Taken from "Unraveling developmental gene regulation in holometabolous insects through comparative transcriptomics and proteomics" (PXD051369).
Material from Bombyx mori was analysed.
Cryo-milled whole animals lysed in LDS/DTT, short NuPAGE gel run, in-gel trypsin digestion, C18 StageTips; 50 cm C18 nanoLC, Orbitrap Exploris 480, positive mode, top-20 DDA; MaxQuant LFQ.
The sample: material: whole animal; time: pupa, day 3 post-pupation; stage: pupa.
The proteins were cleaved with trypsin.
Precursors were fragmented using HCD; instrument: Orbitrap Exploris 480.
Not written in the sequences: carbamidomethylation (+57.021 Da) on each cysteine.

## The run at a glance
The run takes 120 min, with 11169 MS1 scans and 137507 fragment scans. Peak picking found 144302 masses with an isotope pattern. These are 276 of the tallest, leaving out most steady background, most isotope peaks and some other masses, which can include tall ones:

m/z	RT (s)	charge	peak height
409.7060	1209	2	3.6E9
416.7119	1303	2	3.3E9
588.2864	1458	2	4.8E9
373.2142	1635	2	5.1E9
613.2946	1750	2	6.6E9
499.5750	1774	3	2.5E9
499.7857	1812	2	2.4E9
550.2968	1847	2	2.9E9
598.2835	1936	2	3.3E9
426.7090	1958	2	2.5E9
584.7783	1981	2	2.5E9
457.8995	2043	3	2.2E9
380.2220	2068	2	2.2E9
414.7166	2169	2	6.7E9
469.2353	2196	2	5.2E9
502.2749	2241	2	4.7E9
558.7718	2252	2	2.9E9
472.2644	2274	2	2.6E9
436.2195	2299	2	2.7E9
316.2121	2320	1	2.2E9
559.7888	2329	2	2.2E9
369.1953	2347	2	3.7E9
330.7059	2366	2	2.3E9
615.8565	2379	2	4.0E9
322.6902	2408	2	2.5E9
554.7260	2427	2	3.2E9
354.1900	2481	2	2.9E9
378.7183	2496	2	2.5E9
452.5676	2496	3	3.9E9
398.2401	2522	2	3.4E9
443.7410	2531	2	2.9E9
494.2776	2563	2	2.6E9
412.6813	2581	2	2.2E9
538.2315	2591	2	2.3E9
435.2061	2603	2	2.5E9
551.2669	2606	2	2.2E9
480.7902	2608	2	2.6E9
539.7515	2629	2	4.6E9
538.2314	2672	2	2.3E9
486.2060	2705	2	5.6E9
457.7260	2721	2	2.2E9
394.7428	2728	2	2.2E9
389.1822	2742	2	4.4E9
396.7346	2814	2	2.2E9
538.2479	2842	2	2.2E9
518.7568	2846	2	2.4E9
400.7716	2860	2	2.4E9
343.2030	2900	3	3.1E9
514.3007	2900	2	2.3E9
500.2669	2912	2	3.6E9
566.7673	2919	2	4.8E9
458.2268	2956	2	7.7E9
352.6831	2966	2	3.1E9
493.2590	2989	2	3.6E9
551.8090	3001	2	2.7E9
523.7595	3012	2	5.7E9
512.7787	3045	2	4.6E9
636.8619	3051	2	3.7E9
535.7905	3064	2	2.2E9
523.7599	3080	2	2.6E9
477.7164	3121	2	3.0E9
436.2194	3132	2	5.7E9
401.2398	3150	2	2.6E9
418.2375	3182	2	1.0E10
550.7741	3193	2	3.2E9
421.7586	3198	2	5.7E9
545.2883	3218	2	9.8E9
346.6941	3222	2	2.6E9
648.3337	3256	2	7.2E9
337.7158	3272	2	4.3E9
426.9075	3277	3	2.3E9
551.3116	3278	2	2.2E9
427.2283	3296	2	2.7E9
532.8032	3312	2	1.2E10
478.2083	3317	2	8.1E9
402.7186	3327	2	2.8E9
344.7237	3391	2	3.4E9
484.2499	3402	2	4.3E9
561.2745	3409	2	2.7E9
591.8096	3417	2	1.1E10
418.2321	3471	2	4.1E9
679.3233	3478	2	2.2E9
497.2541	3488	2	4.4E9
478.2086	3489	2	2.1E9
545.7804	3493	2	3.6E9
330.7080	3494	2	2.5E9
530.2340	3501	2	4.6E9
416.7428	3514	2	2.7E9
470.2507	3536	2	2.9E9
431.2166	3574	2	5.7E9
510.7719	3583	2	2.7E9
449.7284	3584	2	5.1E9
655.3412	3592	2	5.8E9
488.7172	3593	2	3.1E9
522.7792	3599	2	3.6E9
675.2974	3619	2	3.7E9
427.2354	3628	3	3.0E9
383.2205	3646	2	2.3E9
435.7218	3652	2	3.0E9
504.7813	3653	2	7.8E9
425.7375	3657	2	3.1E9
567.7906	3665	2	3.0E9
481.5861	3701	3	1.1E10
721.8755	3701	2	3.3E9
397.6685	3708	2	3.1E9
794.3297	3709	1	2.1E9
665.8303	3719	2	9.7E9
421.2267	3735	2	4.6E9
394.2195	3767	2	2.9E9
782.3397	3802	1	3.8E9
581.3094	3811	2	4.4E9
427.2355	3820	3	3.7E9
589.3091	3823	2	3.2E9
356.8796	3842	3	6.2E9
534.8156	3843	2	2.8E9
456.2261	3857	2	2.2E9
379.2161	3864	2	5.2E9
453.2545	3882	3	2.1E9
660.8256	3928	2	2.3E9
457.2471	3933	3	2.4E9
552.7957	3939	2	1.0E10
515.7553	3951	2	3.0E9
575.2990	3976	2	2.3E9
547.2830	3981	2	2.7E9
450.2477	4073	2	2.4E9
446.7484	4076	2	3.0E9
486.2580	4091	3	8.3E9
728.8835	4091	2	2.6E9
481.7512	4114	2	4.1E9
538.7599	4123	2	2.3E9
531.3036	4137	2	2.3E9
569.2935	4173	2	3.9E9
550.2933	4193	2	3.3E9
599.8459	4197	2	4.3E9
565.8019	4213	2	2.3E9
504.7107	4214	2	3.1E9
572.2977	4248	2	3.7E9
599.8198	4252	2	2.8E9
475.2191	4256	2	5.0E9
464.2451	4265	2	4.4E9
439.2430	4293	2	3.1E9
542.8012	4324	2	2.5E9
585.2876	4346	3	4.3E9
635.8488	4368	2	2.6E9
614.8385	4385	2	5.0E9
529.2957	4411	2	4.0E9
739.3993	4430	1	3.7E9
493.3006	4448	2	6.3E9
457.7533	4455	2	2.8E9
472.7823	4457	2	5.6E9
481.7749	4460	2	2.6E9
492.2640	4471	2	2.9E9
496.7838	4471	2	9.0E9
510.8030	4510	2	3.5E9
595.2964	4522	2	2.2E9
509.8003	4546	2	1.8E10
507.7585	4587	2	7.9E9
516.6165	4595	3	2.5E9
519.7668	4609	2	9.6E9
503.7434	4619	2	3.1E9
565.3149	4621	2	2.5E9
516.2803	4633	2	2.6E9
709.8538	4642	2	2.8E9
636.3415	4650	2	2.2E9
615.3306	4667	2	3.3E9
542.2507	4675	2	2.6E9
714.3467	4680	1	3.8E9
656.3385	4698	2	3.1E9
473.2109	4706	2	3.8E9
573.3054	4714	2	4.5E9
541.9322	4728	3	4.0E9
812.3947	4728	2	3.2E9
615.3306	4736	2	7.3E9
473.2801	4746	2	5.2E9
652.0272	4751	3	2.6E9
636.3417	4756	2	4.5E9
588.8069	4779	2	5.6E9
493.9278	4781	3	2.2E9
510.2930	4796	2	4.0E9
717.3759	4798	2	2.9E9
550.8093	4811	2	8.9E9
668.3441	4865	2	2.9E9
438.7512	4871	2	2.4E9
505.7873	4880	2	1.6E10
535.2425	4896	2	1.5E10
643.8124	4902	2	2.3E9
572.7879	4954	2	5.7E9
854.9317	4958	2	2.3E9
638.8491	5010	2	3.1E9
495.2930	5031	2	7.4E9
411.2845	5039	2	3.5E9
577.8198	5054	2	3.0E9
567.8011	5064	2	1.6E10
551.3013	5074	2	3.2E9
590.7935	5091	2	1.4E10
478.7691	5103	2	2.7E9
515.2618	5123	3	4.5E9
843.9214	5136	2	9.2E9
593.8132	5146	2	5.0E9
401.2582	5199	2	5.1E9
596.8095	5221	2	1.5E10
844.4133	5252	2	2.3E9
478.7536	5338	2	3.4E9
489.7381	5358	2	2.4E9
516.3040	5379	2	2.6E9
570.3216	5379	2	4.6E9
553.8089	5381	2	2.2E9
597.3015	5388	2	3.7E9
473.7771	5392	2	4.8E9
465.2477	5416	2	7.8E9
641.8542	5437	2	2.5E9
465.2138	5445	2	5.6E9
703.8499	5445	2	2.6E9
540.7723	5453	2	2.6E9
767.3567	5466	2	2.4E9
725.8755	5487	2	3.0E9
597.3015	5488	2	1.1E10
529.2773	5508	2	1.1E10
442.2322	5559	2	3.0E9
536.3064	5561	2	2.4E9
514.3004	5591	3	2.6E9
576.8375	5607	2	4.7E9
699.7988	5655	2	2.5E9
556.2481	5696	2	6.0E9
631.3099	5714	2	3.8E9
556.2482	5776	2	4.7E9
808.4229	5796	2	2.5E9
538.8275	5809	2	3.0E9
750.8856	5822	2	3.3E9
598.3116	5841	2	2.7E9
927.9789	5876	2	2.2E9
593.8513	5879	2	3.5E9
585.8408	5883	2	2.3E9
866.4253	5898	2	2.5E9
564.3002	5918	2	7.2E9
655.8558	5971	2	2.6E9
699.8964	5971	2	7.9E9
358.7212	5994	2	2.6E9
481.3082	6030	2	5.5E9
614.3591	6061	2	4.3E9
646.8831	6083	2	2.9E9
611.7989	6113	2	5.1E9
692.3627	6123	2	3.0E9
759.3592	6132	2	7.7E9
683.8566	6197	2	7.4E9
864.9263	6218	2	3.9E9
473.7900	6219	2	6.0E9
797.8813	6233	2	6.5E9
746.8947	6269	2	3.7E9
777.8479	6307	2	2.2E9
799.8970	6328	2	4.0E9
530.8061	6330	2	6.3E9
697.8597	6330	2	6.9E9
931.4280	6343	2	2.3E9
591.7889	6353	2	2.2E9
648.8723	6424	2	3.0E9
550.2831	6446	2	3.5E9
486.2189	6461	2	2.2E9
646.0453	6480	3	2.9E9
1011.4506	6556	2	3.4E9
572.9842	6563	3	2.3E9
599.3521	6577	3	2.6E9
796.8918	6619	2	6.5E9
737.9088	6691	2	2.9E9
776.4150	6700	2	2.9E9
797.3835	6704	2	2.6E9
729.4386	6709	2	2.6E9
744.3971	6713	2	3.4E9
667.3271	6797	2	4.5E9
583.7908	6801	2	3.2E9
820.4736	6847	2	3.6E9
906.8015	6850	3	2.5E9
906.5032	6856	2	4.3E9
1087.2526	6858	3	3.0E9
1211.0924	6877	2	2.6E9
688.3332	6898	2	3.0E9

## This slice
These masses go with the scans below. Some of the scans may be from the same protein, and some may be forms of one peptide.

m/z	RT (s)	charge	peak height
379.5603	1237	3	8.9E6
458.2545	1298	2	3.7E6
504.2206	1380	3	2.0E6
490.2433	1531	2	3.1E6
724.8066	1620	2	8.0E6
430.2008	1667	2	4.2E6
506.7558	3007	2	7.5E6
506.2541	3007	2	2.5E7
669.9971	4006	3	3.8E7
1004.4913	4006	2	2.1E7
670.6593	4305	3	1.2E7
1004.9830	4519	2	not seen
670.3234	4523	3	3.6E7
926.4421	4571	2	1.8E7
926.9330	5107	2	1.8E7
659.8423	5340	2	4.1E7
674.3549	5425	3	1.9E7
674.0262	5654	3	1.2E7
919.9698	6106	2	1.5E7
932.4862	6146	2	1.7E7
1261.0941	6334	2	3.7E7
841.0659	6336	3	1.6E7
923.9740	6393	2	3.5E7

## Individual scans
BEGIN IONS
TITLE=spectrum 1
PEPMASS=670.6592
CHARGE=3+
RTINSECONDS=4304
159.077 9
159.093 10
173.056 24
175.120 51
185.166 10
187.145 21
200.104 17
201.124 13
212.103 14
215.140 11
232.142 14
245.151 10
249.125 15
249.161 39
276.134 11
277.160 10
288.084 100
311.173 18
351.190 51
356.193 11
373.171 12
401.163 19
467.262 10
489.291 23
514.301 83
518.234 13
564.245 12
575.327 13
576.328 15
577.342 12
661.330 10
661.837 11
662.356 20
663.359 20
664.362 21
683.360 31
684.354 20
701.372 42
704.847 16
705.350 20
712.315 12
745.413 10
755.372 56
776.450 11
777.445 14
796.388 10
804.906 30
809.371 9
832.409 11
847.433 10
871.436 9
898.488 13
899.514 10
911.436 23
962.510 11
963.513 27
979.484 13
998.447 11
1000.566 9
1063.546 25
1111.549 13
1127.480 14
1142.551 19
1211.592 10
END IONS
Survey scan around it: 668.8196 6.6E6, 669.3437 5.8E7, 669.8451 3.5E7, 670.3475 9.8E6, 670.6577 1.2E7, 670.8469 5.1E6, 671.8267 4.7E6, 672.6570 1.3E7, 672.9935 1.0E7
Candidates, best first:
1. N(deam)GDLVTGSYSVVDPDGTRR picked at isotope +1 (85%)
2. none of these (15%)
Annotated peaks:
mz,ion
173.056,b2
175.120,y1
245.151,y4²⁺
288.084,b3
351.190,y6²⁺
489.291,y4
683.360,y6-H2O
701.372,y6
704.847,y13²⁺
705.350,y13²⁺+i
755.372,y14²⁺
796.388,y15-NH3²⁺
804.906,y15²⁺

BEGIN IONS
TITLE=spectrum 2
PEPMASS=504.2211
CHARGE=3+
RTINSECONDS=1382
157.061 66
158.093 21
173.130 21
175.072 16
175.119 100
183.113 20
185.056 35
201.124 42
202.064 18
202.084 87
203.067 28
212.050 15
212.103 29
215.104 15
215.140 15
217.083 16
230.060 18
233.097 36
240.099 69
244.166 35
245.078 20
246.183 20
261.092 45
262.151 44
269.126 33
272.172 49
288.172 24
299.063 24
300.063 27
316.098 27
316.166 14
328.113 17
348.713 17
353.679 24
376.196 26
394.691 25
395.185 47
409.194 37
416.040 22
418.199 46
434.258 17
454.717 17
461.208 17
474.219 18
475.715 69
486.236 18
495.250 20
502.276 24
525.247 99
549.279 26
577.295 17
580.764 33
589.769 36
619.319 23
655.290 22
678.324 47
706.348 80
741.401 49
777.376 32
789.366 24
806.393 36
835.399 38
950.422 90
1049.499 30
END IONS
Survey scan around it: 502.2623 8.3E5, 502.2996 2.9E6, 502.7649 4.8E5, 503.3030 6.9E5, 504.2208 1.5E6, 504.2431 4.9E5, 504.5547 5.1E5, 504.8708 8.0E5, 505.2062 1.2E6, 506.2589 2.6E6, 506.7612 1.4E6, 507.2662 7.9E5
Candidates, best first:
1. SNMEVDESDKNSR (99%)
Annotated peaks:
mz,ion
158.093,y1-NH3
175.072,int SD-CO
175.119,y1
185.056,b2-NH3
202.084,b2
203.067,int SD
215.104,int VD
217.083,int ES
233.097,int ME-CO
245.078,int DE
261.092,int ME
262.151,y2
316.098,b3-NH3
353.679,y6²⁺
376.196,y3
409.194,y7-H2O²⁺
418.199,y7²⁺
475.715,y8²⁺
525.247,y9²⁺
580.764,y10-H2O²⁺
589.769,y10²⁺
619.319,y5
655.290,y11²⁺
706.348,y6
835.399,y7
950.422,y8
1049.499,y9

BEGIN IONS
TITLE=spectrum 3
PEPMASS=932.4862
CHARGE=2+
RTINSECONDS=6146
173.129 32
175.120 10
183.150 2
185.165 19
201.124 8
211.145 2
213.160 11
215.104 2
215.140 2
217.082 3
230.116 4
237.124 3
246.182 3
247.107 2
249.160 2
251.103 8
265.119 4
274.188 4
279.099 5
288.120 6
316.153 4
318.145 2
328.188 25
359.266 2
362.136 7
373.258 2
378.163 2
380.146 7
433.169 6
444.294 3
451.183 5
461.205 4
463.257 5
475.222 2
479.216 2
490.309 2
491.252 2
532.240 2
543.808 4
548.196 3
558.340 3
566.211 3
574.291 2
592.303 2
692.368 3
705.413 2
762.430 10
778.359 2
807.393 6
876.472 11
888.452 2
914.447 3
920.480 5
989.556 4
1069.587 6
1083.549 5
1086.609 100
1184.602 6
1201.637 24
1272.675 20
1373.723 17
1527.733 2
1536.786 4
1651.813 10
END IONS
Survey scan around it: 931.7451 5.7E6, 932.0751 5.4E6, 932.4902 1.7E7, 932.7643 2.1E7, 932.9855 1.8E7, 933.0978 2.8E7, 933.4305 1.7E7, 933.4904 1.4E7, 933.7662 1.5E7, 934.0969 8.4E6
Candidates, best first:
1. IVDYTADPLNGFNAVVR (99%)
Annotated peaks:
mz,ion
175.120,y1
183.150,int PL-CO
185.165,a2
211.145,int PL
213.160,b2
215.104,int VD
237.124,int YT-CO
247.107,int YT-H2O
251.103,int DY-CO
265.119,int YT
274.188,y2
279.099,int DY
288.120,int TAD
328.188,b3
362.136,int DYT-H2O
373.258,y3
380.146,int DYT
444.294,y4
451.183,int DYTA
463.257,a4
479.216,int VDYT
491.252,b4
543.808,y10²⁺
558.340,y5
574.291,b5-H2O
592.303,b5
705.413,y6
762.430,y7
778.359,b7
876.472,y8
989.556,y9
1069.587,y10-NH3
1086.609,y10
1184.602,y11-NH3
1201.637,y11
1272.675,y12
1373.723,y13
1536.786,y14
1651.813,y15
Probably mixed in: TVDTSEMVM(ox)MKDDLTYLDSDMLVK, charge 3, m/z 932.75; its peaks: b2 201.124, y2 246.182, b3 316.153, y3 359.266, y4 490.309, y6 692.368, y7 807.393, y8 920.480, y9 1083.549, y13 1527.733

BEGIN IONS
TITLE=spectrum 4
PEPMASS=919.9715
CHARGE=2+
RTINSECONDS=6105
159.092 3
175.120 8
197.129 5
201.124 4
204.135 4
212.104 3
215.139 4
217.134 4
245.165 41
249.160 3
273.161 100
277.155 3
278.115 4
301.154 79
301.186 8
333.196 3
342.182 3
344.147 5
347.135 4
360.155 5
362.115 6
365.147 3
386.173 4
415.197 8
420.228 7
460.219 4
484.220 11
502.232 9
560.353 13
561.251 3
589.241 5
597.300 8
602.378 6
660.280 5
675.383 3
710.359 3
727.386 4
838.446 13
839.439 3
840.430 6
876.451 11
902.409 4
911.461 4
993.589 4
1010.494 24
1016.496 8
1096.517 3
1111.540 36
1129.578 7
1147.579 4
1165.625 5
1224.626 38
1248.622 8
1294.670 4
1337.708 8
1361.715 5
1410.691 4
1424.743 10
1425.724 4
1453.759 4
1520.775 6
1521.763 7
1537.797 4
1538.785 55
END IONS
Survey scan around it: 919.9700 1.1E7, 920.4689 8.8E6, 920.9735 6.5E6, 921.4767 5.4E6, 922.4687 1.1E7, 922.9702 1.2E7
Candidates, best first: not identified

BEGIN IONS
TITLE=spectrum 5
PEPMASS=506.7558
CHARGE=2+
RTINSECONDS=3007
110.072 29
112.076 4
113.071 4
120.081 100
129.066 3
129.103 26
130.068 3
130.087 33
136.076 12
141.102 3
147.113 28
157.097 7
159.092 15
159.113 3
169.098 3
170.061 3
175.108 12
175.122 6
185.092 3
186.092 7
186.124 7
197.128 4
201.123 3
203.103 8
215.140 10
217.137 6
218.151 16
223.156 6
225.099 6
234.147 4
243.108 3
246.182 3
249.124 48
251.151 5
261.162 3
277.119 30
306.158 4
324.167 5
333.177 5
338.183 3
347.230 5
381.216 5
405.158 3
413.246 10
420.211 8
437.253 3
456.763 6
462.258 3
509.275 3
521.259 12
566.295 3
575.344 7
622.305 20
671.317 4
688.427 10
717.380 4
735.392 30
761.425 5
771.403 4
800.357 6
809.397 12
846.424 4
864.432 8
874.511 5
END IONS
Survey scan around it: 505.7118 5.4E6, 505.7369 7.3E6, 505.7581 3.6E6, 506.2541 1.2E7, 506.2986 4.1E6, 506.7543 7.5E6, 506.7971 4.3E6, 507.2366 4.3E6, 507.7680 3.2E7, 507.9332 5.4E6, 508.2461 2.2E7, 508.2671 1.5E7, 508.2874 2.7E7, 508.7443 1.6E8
Candidates, best first:
1. FELTTSDAK picked at isotope +1 (99%)
Annotated peaks:
mz,ion
120.081,Imm-F
129.103,y1-H2O
130.087,y1-NH3
147.113,y1
175.108,int TT-CO
185.092,int TT-H2O
197.128,int LT-H2O
201.123,y2-NH3
203.103,int TT
215.140,int LT
218.151,y2
249.124,a2
277.119,b2
333.177,y3
420.211,y4
521.259,y5
622.305,y6
717.380,y7-H2O
735.392,y7
846.424,y8-H2O
864.432,y8

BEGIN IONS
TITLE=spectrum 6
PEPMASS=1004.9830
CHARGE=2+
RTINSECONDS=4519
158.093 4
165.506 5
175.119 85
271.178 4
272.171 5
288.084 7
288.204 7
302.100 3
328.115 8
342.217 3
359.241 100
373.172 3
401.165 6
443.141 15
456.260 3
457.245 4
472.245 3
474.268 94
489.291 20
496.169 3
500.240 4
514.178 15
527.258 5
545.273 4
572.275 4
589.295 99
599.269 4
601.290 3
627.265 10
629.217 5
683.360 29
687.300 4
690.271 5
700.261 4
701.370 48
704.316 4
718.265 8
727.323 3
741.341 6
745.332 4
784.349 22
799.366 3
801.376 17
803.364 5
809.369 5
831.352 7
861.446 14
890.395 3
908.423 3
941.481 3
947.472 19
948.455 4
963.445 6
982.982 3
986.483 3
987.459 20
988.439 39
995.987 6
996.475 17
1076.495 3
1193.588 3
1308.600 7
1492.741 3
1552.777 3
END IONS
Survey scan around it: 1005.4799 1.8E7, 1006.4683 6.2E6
Candidates, best first:
1. N(deam)GDLVTGSYSVVDPDGTRR (99%)
Annotated peaks:
mz,ion
158.093,y1-NH3
175.119,y1
288.084,b3
328.115,int DPD
373.172,a4
401.165,b4
472.245,a5
489.291,y4
500.240,b5
527.258,int PDGTR
601.290,b6
683.360,y6-H2O
701.370,y6
727.323,b8-H2O
745.332,b8
799.366,y7-NH3
861.446,y16²⁺
890.395,b9-H2O
947.472,y18²⁺
995.987,precursor-H2O²⁺
996.475,precursor-NH3²⁺
1076.495,b11-H2O
1308.600,b13

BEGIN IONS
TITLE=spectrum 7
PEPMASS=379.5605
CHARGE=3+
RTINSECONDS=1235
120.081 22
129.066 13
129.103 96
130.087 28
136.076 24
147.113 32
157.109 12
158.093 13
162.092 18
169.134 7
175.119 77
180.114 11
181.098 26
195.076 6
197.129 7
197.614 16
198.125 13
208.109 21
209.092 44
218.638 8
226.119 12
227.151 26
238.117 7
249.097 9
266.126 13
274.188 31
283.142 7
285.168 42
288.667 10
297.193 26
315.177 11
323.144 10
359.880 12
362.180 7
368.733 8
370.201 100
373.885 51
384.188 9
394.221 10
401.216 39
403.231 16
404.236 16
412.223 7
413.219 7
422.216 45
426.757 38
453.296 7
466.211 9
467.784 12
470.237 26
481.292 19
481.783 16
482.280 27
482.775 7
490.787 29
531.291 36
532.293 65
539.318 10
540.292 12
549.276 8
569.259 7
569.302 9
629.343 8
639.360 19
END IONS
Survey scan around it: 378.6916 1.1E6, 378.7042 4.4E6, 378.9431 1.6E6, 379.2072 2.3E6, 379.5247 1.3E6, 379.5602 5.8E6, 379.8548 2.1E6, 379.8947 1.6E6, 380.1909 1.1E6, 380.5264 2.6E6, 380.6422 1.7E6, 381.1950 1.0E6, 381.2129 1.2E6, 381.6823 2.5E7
Candidates, best first:
1. RQPVVRPER (99%)
Annotated peaks:
mz,ion
157.109,y1-H2O
158.093,y1-NH3
175.119,y1
285.168,b2
368.733,b6²⁺
373.885,precursor-NH3³⁺
384.188,y3-NH3
401.216,y3
426.757,y7²⁺
453.296,a4
481.292,b4
481.783,b8²⁺
490.787,y8²⁺
540.292,y4-NH3
639.360,y5-NH3

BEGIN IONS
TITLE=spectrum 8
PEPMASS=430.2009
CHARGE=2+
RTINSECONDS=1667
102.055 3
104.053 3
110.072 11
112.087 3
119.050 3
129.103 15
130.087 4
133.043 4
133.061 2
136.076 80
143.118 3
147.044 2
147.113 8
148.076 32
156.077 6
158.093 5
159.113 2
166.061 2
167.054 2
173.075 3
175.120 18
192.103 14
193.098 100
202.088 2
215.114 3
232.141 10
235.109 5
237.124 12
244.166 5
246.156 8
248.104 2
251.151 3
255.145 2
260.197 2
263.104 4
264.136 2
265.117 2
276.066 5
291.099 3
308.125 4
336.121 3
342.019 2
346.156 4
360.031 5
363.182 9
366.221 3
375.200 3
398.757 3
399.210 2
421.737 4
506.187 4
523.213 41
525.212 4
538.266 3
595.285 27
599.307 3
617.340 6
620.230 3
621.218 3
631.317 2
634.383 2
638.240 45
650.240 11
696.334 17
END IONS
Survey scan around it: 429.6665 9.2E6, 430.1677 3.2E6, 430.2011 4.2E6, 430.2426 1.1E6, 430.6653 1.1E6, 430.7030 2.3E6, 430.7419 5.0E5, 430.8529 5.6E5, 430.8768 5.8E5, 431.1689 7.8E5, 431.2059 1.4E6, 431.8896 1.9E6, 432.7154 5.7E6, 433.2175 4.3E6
Candidates, best first:
1. YTGYEAR (99%)
Annotated peaks:
mz,ion
102.055,Imm-E
112.087,Imm-R-NH3
136.076,Imm-Y
158.093,y1-NH3
175.120,y1
237.124,a2
246.156,y2
265.117,b2
375.200,y3
538.266,y4
595.285,y5
696.334,y6

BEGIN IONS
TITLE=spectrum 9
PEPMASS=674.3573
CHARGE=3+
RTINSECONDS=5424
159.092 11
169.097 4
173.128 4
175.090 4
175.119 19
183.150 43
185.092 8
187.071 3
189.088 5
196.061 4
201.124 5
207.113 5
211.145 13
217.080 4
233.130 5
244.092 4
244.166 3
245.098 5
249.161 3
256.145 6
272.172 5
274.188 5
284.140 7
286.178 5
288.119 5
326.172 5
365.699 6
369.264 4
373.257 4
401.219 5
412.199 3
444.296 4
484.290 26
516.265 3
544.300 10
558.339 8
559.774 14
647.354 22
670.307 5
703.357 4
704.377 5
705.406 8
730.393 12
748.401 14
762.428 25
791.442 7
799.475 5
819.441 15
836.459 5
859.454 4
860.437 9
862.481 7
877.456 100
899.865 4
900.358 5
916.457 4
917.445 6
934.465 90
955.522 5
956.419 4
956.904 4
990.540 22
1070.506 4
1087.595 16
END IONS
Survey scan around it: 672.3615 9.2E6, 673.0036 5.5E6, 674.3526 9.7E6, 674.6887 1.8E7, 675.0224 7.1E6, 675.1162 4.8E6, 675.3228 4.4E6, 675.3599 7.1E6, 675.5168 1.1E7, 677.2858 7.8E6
Against scan 3, this peptide measures about 157.09 Da heavier. Recurring here: that scan's y1, y2, y3, y4, y5, y6 and y7.
Candidates, best first:
1. RIVDYTADPLN(deam)GFNAVVR (99%)
Annotated peaks:
mz,ion
175.119,y1
183.150,int PL-CO
187.071,int AD
211.145,int PL
274.188,y2
288.119,int TAD
326.172,int DPL
365.699,b6-H2O²⁺
369.264,b3
373.257,y3
401.219,b7-H2O²⁺
444.296,y4
484.290,b4
516.265,b9²⁺
544.300,y10²⁺
558.339,y5
647.354,b5
705.406,y6
730.393,b6-H2O
748.401,b6
762.428,y7
791.442,a7
819.441,b7
860.437,y8-NH3
877.456,y8
916.457,b8-H2O
917.445,b8-NH3
934.465,b8
990.540,y9
1087.595,y10

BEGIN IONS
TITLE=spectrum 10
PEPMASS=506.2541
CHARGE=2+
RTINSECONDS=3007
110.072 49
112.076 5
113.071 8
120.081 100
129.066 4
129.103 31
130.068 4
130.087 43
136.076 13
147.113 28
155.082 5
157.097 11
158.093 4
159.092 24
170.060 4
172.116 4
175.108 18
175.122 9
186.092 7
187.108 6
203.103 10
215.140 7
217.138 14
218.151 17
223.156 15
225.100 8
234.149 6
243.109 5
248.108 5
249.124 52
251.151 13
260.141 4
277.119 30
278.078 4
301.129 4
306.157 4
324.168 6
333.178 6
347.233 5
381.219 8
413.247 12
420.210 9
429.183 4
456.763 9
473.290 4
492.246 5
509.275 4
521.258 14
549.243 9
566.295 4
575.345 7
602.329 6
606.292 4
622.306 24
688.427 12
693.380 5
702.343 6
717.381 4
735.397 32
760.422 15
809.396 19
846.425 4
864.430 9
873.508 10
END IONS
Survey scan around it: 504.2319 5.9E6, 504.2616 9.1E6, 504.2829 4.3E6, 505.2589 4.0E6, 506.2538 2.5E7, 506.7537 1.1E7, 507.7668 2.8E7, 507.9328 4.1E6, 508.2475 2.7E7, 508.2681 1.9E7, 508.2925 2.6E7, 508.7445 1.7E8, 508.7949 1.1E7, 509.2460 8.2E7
Candidates, best first:
1. FELTTSDAK (99%)
Annotated peaks:
mz,ion
120.081,Imm-F
129.103,y1-H2O
130.087,y1-NH3
147.113,y1
175.108,int TT-CO
203.103,int TT
215.140,int LT
218.151,y2
249.124,a2
277.119,b2
333.178,y3
420.210,y4
521.258,y5
622.306,y6
717.381,y7-H2O
735.397,y7
846.425,y8-H2O
864.430,y8

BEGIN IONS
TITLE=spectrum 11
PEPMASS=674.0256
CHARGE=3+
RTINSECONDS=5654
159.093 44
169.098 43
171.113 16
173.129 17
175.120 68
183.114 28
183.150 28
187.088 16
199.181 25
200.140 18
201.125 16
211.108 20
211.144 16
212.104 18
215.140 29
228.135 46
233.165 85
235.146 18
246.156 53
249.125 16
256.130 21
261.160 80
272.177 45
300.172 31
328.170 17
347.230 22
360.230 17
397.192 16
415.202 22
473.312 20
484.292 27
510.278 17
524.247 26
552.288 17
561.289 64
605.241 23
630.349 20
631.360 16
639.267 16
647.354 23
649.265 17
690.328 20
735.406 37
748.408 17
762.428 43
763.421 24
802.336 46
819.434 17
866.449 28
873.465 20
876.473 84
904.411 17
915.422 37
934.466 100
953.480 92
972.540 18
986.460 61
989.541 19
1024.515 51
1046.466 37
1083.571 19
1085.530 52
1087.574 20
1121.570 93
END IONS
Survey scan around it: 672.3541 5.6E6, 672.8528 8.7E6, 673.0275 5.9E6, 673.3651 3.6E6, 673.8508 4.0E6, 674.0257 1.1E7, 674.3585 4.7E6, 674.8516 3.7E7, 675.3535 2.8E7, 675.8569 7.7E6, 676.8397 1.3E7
Relative to scan 9, the neutral mass is about 1.00 Da lighter. The peaks in common include scan 9's b4, b5, b6, b7, b8, y1 and y7. Shifted by that mass: scan 9's y8 to 876.473.
Candidates, best first:
1. RIVDYTADPLNGFNAVVR (99%)
Annotated peaks:
mz,ion
175.120,y1
484.292,b4
647.354,b5
748.408,b6
762.428,y7
819.434,b7
876.473,y8
934.466,b8
Probably mixed in: INPASMFDVQVK, charge 2, m/z 674.85; its peaks: b2 228.135, y4 473.312, y6 735.406, y7 866.449, y8 953.480, y9 1024.515, y10 1121.570

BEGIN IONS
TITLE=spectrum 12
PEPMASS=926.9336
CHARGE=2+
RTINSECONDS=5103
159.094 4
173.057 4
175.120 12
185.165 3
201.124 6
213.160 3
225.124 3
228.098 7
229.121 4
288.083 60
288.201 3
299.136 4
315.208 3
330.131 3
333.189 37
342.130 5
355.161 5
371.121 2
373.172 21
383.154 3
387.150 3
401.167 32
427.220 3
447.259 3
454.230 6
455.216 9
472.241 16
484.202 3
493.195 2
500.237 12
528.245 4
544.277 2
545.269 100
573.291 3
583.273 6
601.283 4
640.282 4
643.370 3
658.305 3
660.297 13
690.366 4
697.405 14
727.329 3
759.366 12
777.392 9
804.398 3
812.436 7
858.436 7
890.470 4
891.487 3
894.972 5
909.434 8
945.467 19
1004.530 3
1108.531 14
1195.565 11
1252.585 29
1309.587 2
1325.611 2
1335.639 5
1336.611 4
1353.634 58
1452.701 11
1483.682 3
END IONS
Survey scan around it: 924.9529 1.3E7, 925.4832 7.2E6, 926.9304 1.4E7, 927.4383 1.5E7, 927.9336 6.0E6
Relative to scan 6, the neutral mass is about 156.10 Da lighter. Shared peaks include scan 6's b3, b4, b5, b6 and y1. Moved by the same mass: that scan's y4 to 333.189 (y3 here), y6 to 545.269 (y5 here).
Candidates, best first:
1. N(deam)GDLVTGSYSVVDPDGTR (98%)
Annotated peaks:
mz,ion
173.057,b2
175.120,y1
185.165,int LV-CO
201.124,int VT
213.160,int LV
229.121,int DL
288.083,b3
333.189,y3
373.172,a4
383.154,b4-H2O
401.167,b4
472.241,a5
500.237,b5
528.245,y5-NH3
545.269,y5
573.291,a6
583.273,b6-H2O
601.283,b6
658.305,b7
660.297,y6
727.329,b8-H2O
759.366,y7
858.436,y8
945.467,y9
1108.531,y10
1195.565,y11
1252.585,y12
1336.611,y13-NH3
1353.634,y13
1452.701,y14

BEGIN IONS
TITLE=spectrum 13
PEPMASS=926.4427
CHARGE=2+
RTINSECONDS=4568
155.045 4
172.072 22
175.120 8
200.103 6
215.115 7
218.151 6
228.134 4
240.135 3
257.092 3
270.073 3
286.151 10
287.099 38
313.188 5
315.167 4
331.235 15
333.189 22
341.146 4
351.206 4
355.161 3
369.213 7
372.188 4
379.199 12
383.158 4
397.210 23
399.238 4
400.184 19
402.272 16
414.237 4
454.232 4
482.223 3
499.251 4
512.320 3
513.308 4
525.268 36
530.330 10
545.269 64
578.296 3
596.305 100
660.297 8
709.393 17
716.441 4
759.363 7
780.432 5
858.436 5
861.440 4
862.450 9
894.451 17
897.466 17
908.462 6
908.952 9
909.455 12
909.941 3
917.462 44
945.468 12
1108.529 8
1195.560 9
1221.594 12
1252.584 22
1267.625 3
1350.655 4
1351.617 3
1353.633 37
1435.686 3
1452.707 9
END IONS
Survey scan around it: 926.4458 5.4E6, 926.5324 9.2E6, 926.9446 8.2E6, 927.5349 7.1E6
Relative to scan 12, the neutral mass is about 0.98 Da lighter. Shared peaks include scan 12's y7, y8, y9, y10, y11, y12, y13 and y14. Shifted by that mass: scan 12's b2 to 172.072, b3 to 287.099, b4 to 400.184, b5 to 499.251.
Candidates, best first:
1. NGDLVTGSYSVVDPDGTR (99%)
Annotated peaks:
mz,ion
155.045,b2-NH3
172.072,b2
175.120,y1
270.073,b3-NH3
287.099,b3
333.189,y3
372.188,a4
383.158,b4-NH3
400.184,b4
482.223,b5-NH3
499.251,b5
545.269,y5
660.297,y6
759.363,y7
858.436,y8
945.468,y9
1108.529,y10
1195.560,y11
1252.584,y12
1353.633,y13
1435.686,y14-NH3
1452.707,y14

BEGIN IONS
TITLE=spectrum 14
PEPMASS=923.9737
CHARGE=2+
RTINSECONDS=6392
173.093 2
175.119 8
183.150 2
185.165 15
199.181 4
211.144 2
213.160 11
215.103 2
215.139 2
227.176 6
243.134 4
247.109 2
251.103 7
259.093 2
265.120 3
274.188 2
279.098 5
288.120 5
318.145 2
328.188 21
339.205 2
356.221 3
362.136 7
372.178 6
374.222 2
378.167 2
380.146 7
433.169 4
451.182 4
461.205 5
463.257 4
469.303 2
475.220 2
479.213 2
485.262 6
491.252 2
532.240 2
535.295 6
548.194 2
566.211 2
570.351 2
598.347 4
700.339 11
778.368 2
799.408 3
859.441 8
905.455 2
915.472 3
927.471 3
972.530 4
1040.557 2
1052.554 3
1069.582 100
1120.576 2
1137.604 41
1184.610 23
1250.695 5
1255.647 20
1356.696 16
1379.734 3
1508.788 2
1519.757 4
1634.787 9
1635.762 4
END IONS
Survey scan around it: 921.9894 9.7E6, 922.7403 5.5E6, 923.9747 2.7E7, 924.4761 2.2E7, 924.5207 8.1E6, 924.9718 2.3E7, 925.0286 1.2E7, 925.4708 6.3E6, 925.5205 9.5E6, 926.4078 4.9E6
Candidates, best first:
1. IVDYTADPLN(-nh3)GFNAVVR (35%)
2. IVDYTADPLNGFN(-nh3)AVVR (35%)
3. none of these (30%)
Annotated peaks for the leading candidate:
mz,ion
173.093,int TA
175.119,y1
183.150,int PL-CO
185.165,a2
211.144,int PL
213.160,b2
215.103,int VD
247.109,int YT-H2O
251.103,int DY-CO
265.120,int YT
274.188,y2
279.098,int DY
288.120,int TAD
328.188,b3
362.136,int DYT-H2O
378.167,int VDY
380.146,int DYT
451.182,int DYTA
463.257,a4
479.213,int VDYT
491.252,b4
535.295,y10²⁺
778.368,b7
859.441,y8
972.530,y9
1052.554,y10-NH3
1069.582,y10
1184.610,y11
1255.647,y12
1356.696,y13
1519.757,y14
1634.787,y15

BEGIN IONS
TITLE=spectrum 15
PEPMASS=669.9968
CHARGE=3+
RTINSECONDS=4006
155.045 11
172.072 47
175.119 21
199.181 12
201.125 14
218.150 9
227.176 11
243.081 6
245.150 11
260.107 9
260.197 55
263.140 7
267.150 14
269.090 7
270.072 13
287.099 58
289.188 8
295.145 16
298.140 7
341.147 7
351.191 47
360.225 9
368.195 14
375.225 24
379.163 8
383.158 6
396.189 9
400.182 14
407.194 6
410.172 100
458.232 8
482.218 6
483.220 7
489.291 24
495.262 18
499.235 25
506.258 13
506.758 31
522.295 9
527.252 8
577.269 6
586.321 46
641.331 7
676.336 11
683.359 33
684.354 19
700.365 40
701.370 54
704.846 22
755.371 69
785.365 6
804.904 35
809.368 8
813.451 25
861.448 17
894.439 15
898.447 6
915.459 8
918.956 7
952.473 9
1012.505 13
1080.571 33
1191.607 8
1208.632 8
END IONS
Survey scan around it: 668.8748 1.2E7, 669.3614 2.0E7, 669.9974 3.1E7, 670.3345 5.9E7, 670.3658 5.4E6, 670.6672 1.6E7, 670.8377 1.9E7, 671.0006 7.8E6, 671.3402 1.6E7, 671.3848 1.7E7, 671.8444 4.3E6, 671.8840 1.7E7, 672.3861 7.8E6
Relative to scan 6, this peptide measures about 0.98 Da lighter. Recurring here: that scan's y1, y4, y6 and y16²⁺. Shifted by that mass: scan 6's b3 to 287.099, b4 to 400.182.
Candidates, best first:
1. NGDLVTGSYSVVDPDGTRR (99%)
Annotated peaks:
mz,ion
155.045,b2-NH3
172.072,b2
175.119,y1
201.125,int VT
245.150,y4²⁺
269.090,b3-H2O
270.072,b3-NH3
287.099,b3
351.191,y6²⁺
383.158,b4-NH3
400.182,b4
458.232,y8²⁺
489.291,y4
676.336,y12²⁺
683.359,y6-H2O
701.370,y6
704.846,y13²⁺
755.371,y14²⁺
804.904,y15²⁺
861.448,y16²⁺
898.447,y8-NH3
915.459,y8
918.956,y17²⁺

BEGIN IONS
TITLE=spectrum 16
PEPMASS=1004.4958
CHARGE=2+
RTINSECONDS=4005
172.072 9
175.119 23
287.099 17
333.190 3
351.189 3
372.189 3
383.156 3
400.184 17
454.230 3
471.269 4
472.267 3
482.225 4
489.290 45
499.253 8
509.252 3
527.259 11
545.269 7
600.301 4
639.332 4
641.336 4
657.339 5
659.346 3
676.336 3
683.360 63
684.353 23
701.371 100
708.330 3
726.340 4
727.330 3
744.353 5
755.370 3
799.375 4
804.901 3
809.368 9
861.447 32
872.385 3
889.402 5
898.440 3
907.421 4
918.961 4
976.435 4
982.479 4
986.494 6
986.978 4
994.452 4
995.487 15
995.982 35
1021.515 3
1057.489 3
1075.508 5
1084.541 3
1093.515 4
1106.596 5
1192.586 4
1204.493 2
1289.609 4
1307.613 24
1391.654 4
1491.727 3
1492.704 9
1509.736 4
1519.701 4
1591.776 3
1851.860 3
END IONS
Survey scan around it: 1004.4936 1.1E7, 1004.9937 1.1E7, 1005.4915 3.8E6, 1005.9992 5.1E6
Same neutral mass as scan 15, at another charge and at about the same time. Recurring here: that scan's y1, y4, y6, y12²⁺, y14²⁺, y15²⁺, y16²⁺ and y17²⁺.
Candidates, best first:
1. NGDLVTGSYSVVDPDGTRR (99%)
Annotated peaks:
mz,ion
172.072,b2
175.119,y1
287.099,b3
372.189,a4
383.156,b4-NH3
400.184,b4
472.267,y4-NH3
482.225,b5-NH3
489.290,y4
499.253,b5
527.259,int PDGTR
600.301,b6
676.336,y12²⁺
683.360,y6-H2O
701.371,y6
726.340,b8-H2O
727.330,b8-NH3
744.353,b8
755.370,y14²⁺
799.375,y7-NH3
804.901,y15²⁺
861.447,y16²⁺
889.402,b9-H2O
898.440,y8-NH3
907.421,b9
918.961,y17²⁺
976.435,b10-H2O
994.452,b10
995.487,precursor-H2O²⁺
995.982,precursor-NH3²⁺
1075.508,b11-H2O
1084.541,y10-NH3
1093.515,b11
1192.586,b12
1289.609,b13-H2O
1307.613,b13
1391.654,y13-NH3
1491.727,y14-H2O
1492.704,y14-NH3
1509.736,y14
1519.701,b15
1591.776,y15-NH3

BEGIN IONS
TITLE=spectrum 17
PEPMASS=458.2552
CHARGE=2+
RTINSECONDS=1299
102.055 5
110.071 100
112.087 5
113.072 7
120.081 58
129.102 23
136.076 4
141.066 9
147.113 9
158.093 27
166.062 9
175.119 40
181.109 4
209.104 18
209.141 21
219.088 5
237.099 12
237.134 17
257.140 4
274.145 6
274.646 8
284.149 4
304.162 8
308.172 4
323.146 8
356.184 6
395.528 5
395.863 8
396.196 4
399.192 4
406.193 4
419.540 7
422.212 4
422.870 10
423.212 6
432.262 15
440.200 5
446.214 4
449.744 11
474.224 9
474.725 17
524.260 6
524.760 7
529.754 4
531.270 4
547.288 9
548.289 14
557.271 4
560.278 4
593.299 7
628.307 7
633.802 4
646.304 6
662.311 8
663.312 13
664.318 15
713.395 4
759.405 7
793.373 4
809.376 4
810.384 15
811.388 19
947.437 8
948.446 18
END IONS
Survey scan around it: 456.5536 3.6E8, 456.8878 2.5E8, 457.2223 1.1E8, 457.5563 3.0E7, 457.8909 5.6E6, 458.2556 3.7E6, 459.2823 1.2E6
Candidates, best first:
1. RAAEEALR (90%)
Annotated peaks:
mz,ion
102.055,Imm-E
112.087,Imm-R-NH3
158.093,y1-NH3
175.119,y1
449.744,precursor-NH3²⁺
557.271,b5
628.307,b6
759.405,y7

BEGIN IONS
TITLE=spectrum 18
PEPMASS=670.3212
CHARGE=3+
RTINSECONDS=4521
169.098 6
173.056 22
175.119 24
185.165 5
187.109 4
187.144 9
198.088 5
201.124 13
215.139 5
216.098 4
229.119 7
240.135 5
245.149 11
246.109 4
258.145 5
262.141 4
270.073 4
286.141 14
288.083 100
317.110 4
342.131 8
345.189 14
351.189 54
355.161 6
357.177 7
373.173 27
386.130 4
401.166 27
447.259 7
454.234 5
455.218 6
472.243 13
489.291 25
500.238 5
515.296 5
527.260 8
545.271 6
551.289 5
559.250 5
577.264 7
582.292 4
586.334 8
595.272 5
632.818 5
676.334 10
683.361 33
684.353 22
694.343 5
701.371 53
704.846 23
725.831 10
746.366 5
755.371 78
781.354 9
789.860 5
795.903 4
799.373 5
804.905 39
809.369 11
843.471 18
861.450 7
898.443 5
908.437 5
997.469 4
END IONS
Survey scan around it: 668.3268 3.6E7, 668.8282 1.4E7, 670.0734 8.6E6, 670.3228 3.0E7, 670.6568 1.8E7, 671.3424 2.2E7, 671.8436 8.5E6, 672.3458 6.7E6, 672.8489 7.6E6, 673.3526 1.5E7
The same neutral mass as scan 6, at another charge and at about the same time. Shared peaks include that scan's b3, b4, b5, y1, y4, y6 and y16²⁺.
Candidates, best first:
1. N(deam)GDLVTGSYSVVDPDGTRR (98%)
Annotated peaks:
mz,ion
169.098,int SV-H2O
173.056,b2
175.119,y1
187.109,int SV
201.124,int VT
229.119,int DL
240.135,int VTG-H2O
245.149,y4²⁺
246.109,int TGS
258.145,int VTG
270.073,b3-H2O
286.141,int GDL
288.083,b3
351.189,y6²⁺
373.173,a4
401.166,b4
472.243,a5
489.291,y4
500.238,b5
527.260,int PDGTR
551.289,y10²⁺
632.818,y11²⁺
676.334,y12²⁺
683.361,y6-H2O
701.371,y6
704.846,y13²⁺
746.366,y14-H2O²⁺
755.371,y14²⁺
795.903,y15-H2O²⁺
799.373,y7-NH3
804.905,y15²⁺
861.450,y16²⁺
898.443,y8-NH3

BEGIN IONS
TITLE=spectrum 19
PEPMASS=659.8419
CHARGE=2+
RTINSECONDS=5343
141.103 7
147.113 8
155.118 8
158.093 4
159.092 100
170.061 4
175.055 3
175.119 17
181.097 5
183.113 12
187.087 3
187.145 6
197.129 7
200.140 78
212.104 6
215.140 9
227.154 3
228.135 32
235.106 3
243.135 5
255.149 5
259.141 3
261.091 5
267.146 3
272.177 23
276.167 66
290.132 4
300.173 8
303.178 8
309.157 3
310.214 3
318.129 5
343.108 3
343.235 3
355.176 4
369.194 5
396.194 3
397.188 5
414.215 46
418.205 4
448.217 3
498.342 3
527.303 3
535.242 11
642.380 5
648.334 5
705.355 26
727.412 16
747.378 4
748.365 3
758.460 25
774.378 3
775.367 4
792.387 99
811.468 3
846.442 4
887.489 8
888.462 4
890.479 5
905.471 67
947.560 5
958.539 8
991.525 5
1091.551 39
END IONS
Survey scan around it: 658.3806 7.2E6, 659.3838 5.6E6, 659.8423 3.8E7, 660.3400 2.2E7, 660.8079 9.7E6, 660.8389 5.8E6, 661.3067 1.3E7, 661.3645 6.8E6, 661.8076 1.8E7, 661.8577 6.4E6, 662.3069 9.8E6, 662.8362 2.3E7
Candidates, best first:
1. NLWISGLSGDTR (99%)
Annotated peaks:
mz,ion
158.093,y1-NH3
159.092,Imm-W
175.119,y1
200.140,a2
228.135,b2
259.141,y2-NH3
272.177,int LW-CO
276.167,y2
300.173,int LW
397.188,b3-NH3
414.215,b3
448.217,y4
527.303,b4
648.334,y6
705.355,y7
774.378,y8-H2O
775.367,y8-NH3
792.387,y8
905.471,y9
1091.551,y10

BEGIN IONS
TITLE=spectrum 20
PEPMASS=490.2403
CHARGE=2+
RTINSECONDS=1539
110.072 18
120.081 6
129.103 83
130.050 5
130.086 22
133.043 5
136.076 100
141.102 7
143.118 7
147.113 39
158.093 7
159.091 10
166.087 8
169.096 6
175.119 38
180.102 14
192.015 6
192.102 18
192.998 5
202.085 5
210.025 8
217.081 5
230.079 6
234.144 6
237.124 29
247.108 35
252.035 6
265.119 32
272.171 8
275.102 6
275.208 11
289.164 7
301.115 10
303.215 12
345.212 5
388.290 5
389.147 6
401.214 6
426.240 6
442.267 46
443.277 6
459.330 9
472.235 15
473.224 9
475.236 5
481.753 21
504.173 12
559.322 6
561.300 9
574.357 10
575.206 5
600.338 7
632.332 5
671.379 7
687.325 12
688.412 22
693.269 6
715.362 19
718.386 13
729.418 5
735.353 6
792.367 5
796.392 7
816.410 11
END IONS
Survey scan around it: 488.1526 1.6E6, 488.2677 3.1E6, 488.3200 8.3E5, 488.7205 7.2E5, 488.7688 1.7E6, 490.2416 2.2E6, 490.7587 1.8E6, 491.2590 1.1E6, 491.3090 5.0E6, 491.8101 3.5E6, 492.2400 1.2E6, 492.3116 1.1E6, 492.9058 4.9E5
Candidates, best first:
1. YTDSAPPTK (99%)
Annotated peaks:
mz,ion
129.103,y1-H2O
130.086,y1-NH3
136.076,Imm-Y
147.113,y1
237.124,a2
247.108,b2-H2O
265.119,b2
345.212,y3
442.267,y4
600.338,y6
715.362,y7
816.410,y8

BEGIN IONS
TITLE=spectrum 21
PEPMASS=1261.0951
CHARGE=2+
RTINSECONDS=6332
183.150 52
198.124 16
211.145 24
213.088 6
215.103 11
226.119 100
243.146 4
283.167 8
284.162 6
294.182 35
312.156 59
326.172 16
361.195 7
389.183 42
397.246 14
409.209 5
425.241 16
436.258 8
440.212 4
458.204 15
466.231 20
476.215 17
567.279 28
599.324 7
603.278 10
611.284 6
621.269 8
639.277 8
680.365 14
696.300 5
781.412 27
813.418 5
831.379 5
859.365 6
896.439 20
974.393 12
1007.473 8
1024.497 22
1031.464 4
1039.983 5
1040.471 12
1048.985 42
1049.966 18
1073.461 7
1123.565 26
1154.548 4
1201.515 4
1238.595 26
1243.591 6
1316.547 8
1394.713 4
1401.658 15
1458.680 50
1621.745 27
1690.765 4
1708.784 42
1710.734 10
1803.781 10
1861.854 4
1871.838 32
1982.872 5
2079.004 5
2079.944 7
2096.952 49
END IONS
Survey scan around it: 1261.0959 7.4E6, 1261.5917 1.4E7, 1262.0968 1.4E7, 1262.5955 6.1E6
Candidates, best first:
1. VDPLPQYSYGYDVQDTLTGDFK (99%)
Annotated peaks:
mz,ion
183.150,int PL-CO
198.124,int PQ-CO
211.145,int PL
213.088,int DP
215.103,b2
226.119,int PQ
284.162,a3
294.182,y2
312.156,b3
326.172,int DPL
389.183,int PQY
397.246,a4
409.209,y3
425.241,b4
436.258,int PLPQ
466.231,y4
476.215,int PQYS
567.279,y5
599.324,int PLPQY
611.284,y11-NH3²⁺
639.277,int PQYSY
680.365,y6
696.300,int PQYSYG
781.412,y7
813.418,b7
896.439,y8
1007.473,y9-NH3
1024.497,y9
1039.983,y18-H2O²⁺
1040.471,y18-NH3²⁺
1048.985,y18²⁺
1123.565,y10
1238.595,y11
1401.658,y12
1458.680,y13
1621.745,y14
1690.765,y15-H2O
1708.784,y15
1871.838,y16
1982.872,y17-NH3
2096.952,y18

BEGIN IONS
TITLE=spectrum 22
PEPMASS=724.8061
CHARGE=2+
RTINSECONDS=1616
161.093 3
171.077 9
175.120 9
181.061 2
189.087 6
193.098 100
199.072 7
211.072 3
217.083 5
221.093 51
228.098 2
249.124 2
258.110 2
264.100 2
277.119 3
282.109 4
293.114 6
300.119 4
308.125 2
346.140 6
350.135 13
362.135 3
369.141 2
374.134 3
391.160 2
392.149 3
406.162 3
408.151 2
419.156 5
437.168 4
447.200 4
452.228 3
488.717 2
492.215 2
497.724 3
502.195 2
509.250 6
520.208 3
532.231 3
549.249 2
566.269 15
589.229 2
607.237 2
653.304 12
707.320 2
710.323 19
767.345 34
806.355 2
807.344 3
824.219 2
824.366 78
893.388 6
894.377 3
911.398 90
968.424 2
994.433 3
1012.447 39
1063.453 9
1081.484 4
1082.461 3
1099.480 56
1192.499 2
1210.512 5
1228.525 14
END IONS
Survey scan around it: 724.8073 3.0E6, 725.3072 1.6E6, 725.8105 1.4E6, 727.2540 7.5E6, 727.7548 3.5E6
Candidates, best first:
1. GYESTSGGGSGGGGYR (99%)
Annotated peaks:
mz,ion
161.093,int ST-CO
171.077,int ST-H2O
175.120,y1
189.087,int ST
193.098,a2
199.072,int ES-H2O
217.083,int ES
221.093,b2
293.114,int YE
350.135,b3
419.156,b4-H2O
437.168,b4
447.200,y11-H2O²⁺
452.228,y4
497.724,y12-H2O²⁺
509.250,y5
520.208,b5-H2O
566.269,y6
607.237,b6-H2O
653.304,y7
710.323,y8
767.345,y9
806.355,y10-H2O
807.344,y10-NH3
824.366,y10
893.388,y11-H2O
894.377,y11-NH3
911.398,y11
994.433,y12-H2O
1012.447,y12
1082.461,y13-NH3
1099.480,y13
1210.512,y14-H2O
1228.525,y14

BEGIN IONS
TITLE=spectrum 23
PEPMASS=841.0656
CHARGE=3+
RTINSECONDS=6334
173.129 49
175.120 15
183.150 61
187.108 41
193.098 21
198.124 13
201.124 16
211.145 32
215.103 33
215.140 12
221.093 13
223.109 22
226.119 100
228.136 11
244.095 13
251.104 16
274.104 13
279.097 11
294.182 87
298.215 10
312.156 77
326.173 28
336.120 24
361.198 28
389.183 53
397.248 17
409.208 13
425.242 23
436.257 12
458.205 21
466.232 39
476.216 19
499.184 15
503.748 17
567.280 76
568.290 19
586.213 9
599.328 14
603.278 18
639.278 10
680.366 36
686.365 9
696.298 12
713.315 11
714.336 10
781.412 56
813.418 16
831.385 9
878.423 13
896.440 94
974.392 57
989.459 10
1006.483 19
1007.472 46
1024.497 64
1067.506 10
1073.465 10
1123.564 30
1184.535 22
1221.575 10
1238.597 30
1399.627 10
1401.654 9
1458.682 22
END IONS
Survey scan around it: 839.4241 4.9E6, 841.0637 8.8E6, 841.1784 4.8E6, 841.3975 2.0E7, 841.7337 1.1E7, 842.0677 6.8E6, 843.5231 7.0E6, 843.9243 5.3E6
Same neutral mass as scan 21, in a different charge state and at about the same time. Shared peaks include scan 21's y6, y7, y8, y9, y10, y11, y12 and y13.
Candidates, best first:
1. VDPLPQYSYGYDVQDTLTGDFK (99%)
Annotated peaks:
mz,ion
183.150,int PL-CO
187.108,a2
193.098,int YG-CO
198.124,int PQ-CO
211.145,int PL
215.103,b2
215.140,int TL
221.093,int YG
223.109,int YS-CO
226.119,int PQ
228.136,int VQ
244.095,int QD
251.104,int YS
274.104,int TGD
279.097,int YD
294.182,y2
312.156,b3
326.173,int DPL
336.120,int GYD
389.183,int PQY
397.248,a4
409.208,y3
425.242,b4
436.257,int PLPQ
466.232,y4
476.216,int PQYS
499.184,int YGYD
503.748,y9-H2O²⁺
567.280,y5
639.278,int PQYSY
680.366,y6
696.298,int PQYSYG
781.412,y7
813.418,b7
878.423,y8-H2O
896.440,y8
1006.483,y9-H2O
1007.472,y9-NH3
1024.497,y9
1123.564,y10
1221.575,y11-NH3
1238.597,y11
1401.654,y12
1458.682,y13

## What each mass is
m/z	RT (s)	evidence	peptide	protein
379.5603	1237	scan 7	RQPVVRPER	SAFB-like transcription modulator (A0A8R2LV84)
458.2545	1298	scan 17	RAAEEALR	SAFB-like transcription modulator (A0A8R2LV84)
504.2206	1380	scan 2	SNMEVDESDKNSR	SAFB-like transcription modulator (A0A8R2LV84)
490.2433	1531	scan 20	YTDSAPPTK	SAFB-like transcription modulator (A0A8R2LV84)
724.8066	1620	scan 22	GYESTSGGGSGGGGYR	SAFB-like transcription modulator (A0A8R2LV84)
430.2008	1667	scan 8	YTGYEAR	SAFB-like transcription modulator (A0A8R2LV84)
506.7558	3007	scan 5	FELTTSDAK picked at isotope +1	SAFB-like transcription modulator (A0A8R2LV84)
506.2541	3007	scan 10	FELTTSDAK	SAFB-like transcription modulator (A0A8R2LV84)
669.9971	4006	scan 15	NGDLVTGSYSVVDPDGTRR	Larval cuticle protein (Q2F5V5)
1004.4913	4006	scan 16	NGDLVTGSYSVVDPDGTRR	Larval cuticle protein (Q2F5V5)
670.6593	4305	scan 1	N(deam)GDLVTGSYSVVDPDGTRR picked at isotope +1	Larval cuticle protein (Q2F5V5)
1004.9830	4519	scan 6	N(deam)GDLVTGSYSVVDPDGTRR	Larval cuticle protein (Q2F5V5)
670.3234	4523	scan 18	N(deam)GDLVTGSYSVVDPDGTRR	Larval cuticle protein (Q2F5V5)
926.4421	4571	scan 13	NGDLVTGSYSVVDPDGTR	Larval cuticle protein (Q2F5V5)
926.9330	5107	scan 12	N(deam)GDLVTGSYSVVDPDGTR	Larval cuticle protein (Q2F5V5)
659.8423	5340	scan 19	NLWISGLSGDTR	SAFB-like transcription modulator (A0A8R2LV84)
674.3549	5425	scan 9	RIVDYTADPLN(deam)GFNAVVR	Larval cuticle protein (Q2F5V5)
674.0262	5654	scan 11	RIVDYTADPLNGFNAVVR	Larval cuticle protein (Q2F5V5)
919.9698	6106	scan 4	unassigned	-
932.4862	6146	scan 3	IVDYTADPLNGFNAVVR	Larval cuticle protein (Q2F5V5)
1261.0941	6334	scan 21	VDPLPQYSYGYDVQDTLTGDFK	Larval cuticle protein (Q2F5V5)
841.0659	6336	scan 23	VDPLPQYSYGYDVQDTLTGDFK	Larval cuticle protein (Q2F5V5)
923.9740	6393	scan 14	IVDYTADPLN(-nh3)GFNAVVR (only a guess)	Larval cuticle protein (Q2F5V5), if the peptide is right

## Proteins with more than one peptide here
- Scans 1, 3, 6, 9, 11, 12, 13, 15, 16, 18, 21 and 23: 5 peptides of Larval cuticle protein (100101156, Q2F5V5). These scans cover residues 28-49 and 56-91 of its 155 residues. Scan 14 may belong here too.
- Scans 2, 5, 7, 8, 10, 17, 19, 20 and 22: 8 peptides of SAFB-like transcription modulator (A0A8R2LV84). These scans cover residues 54-62, 116-128, 267-278, 352-360, 461-468, 539-554, 668-676 and 703-709 of its 738 residues.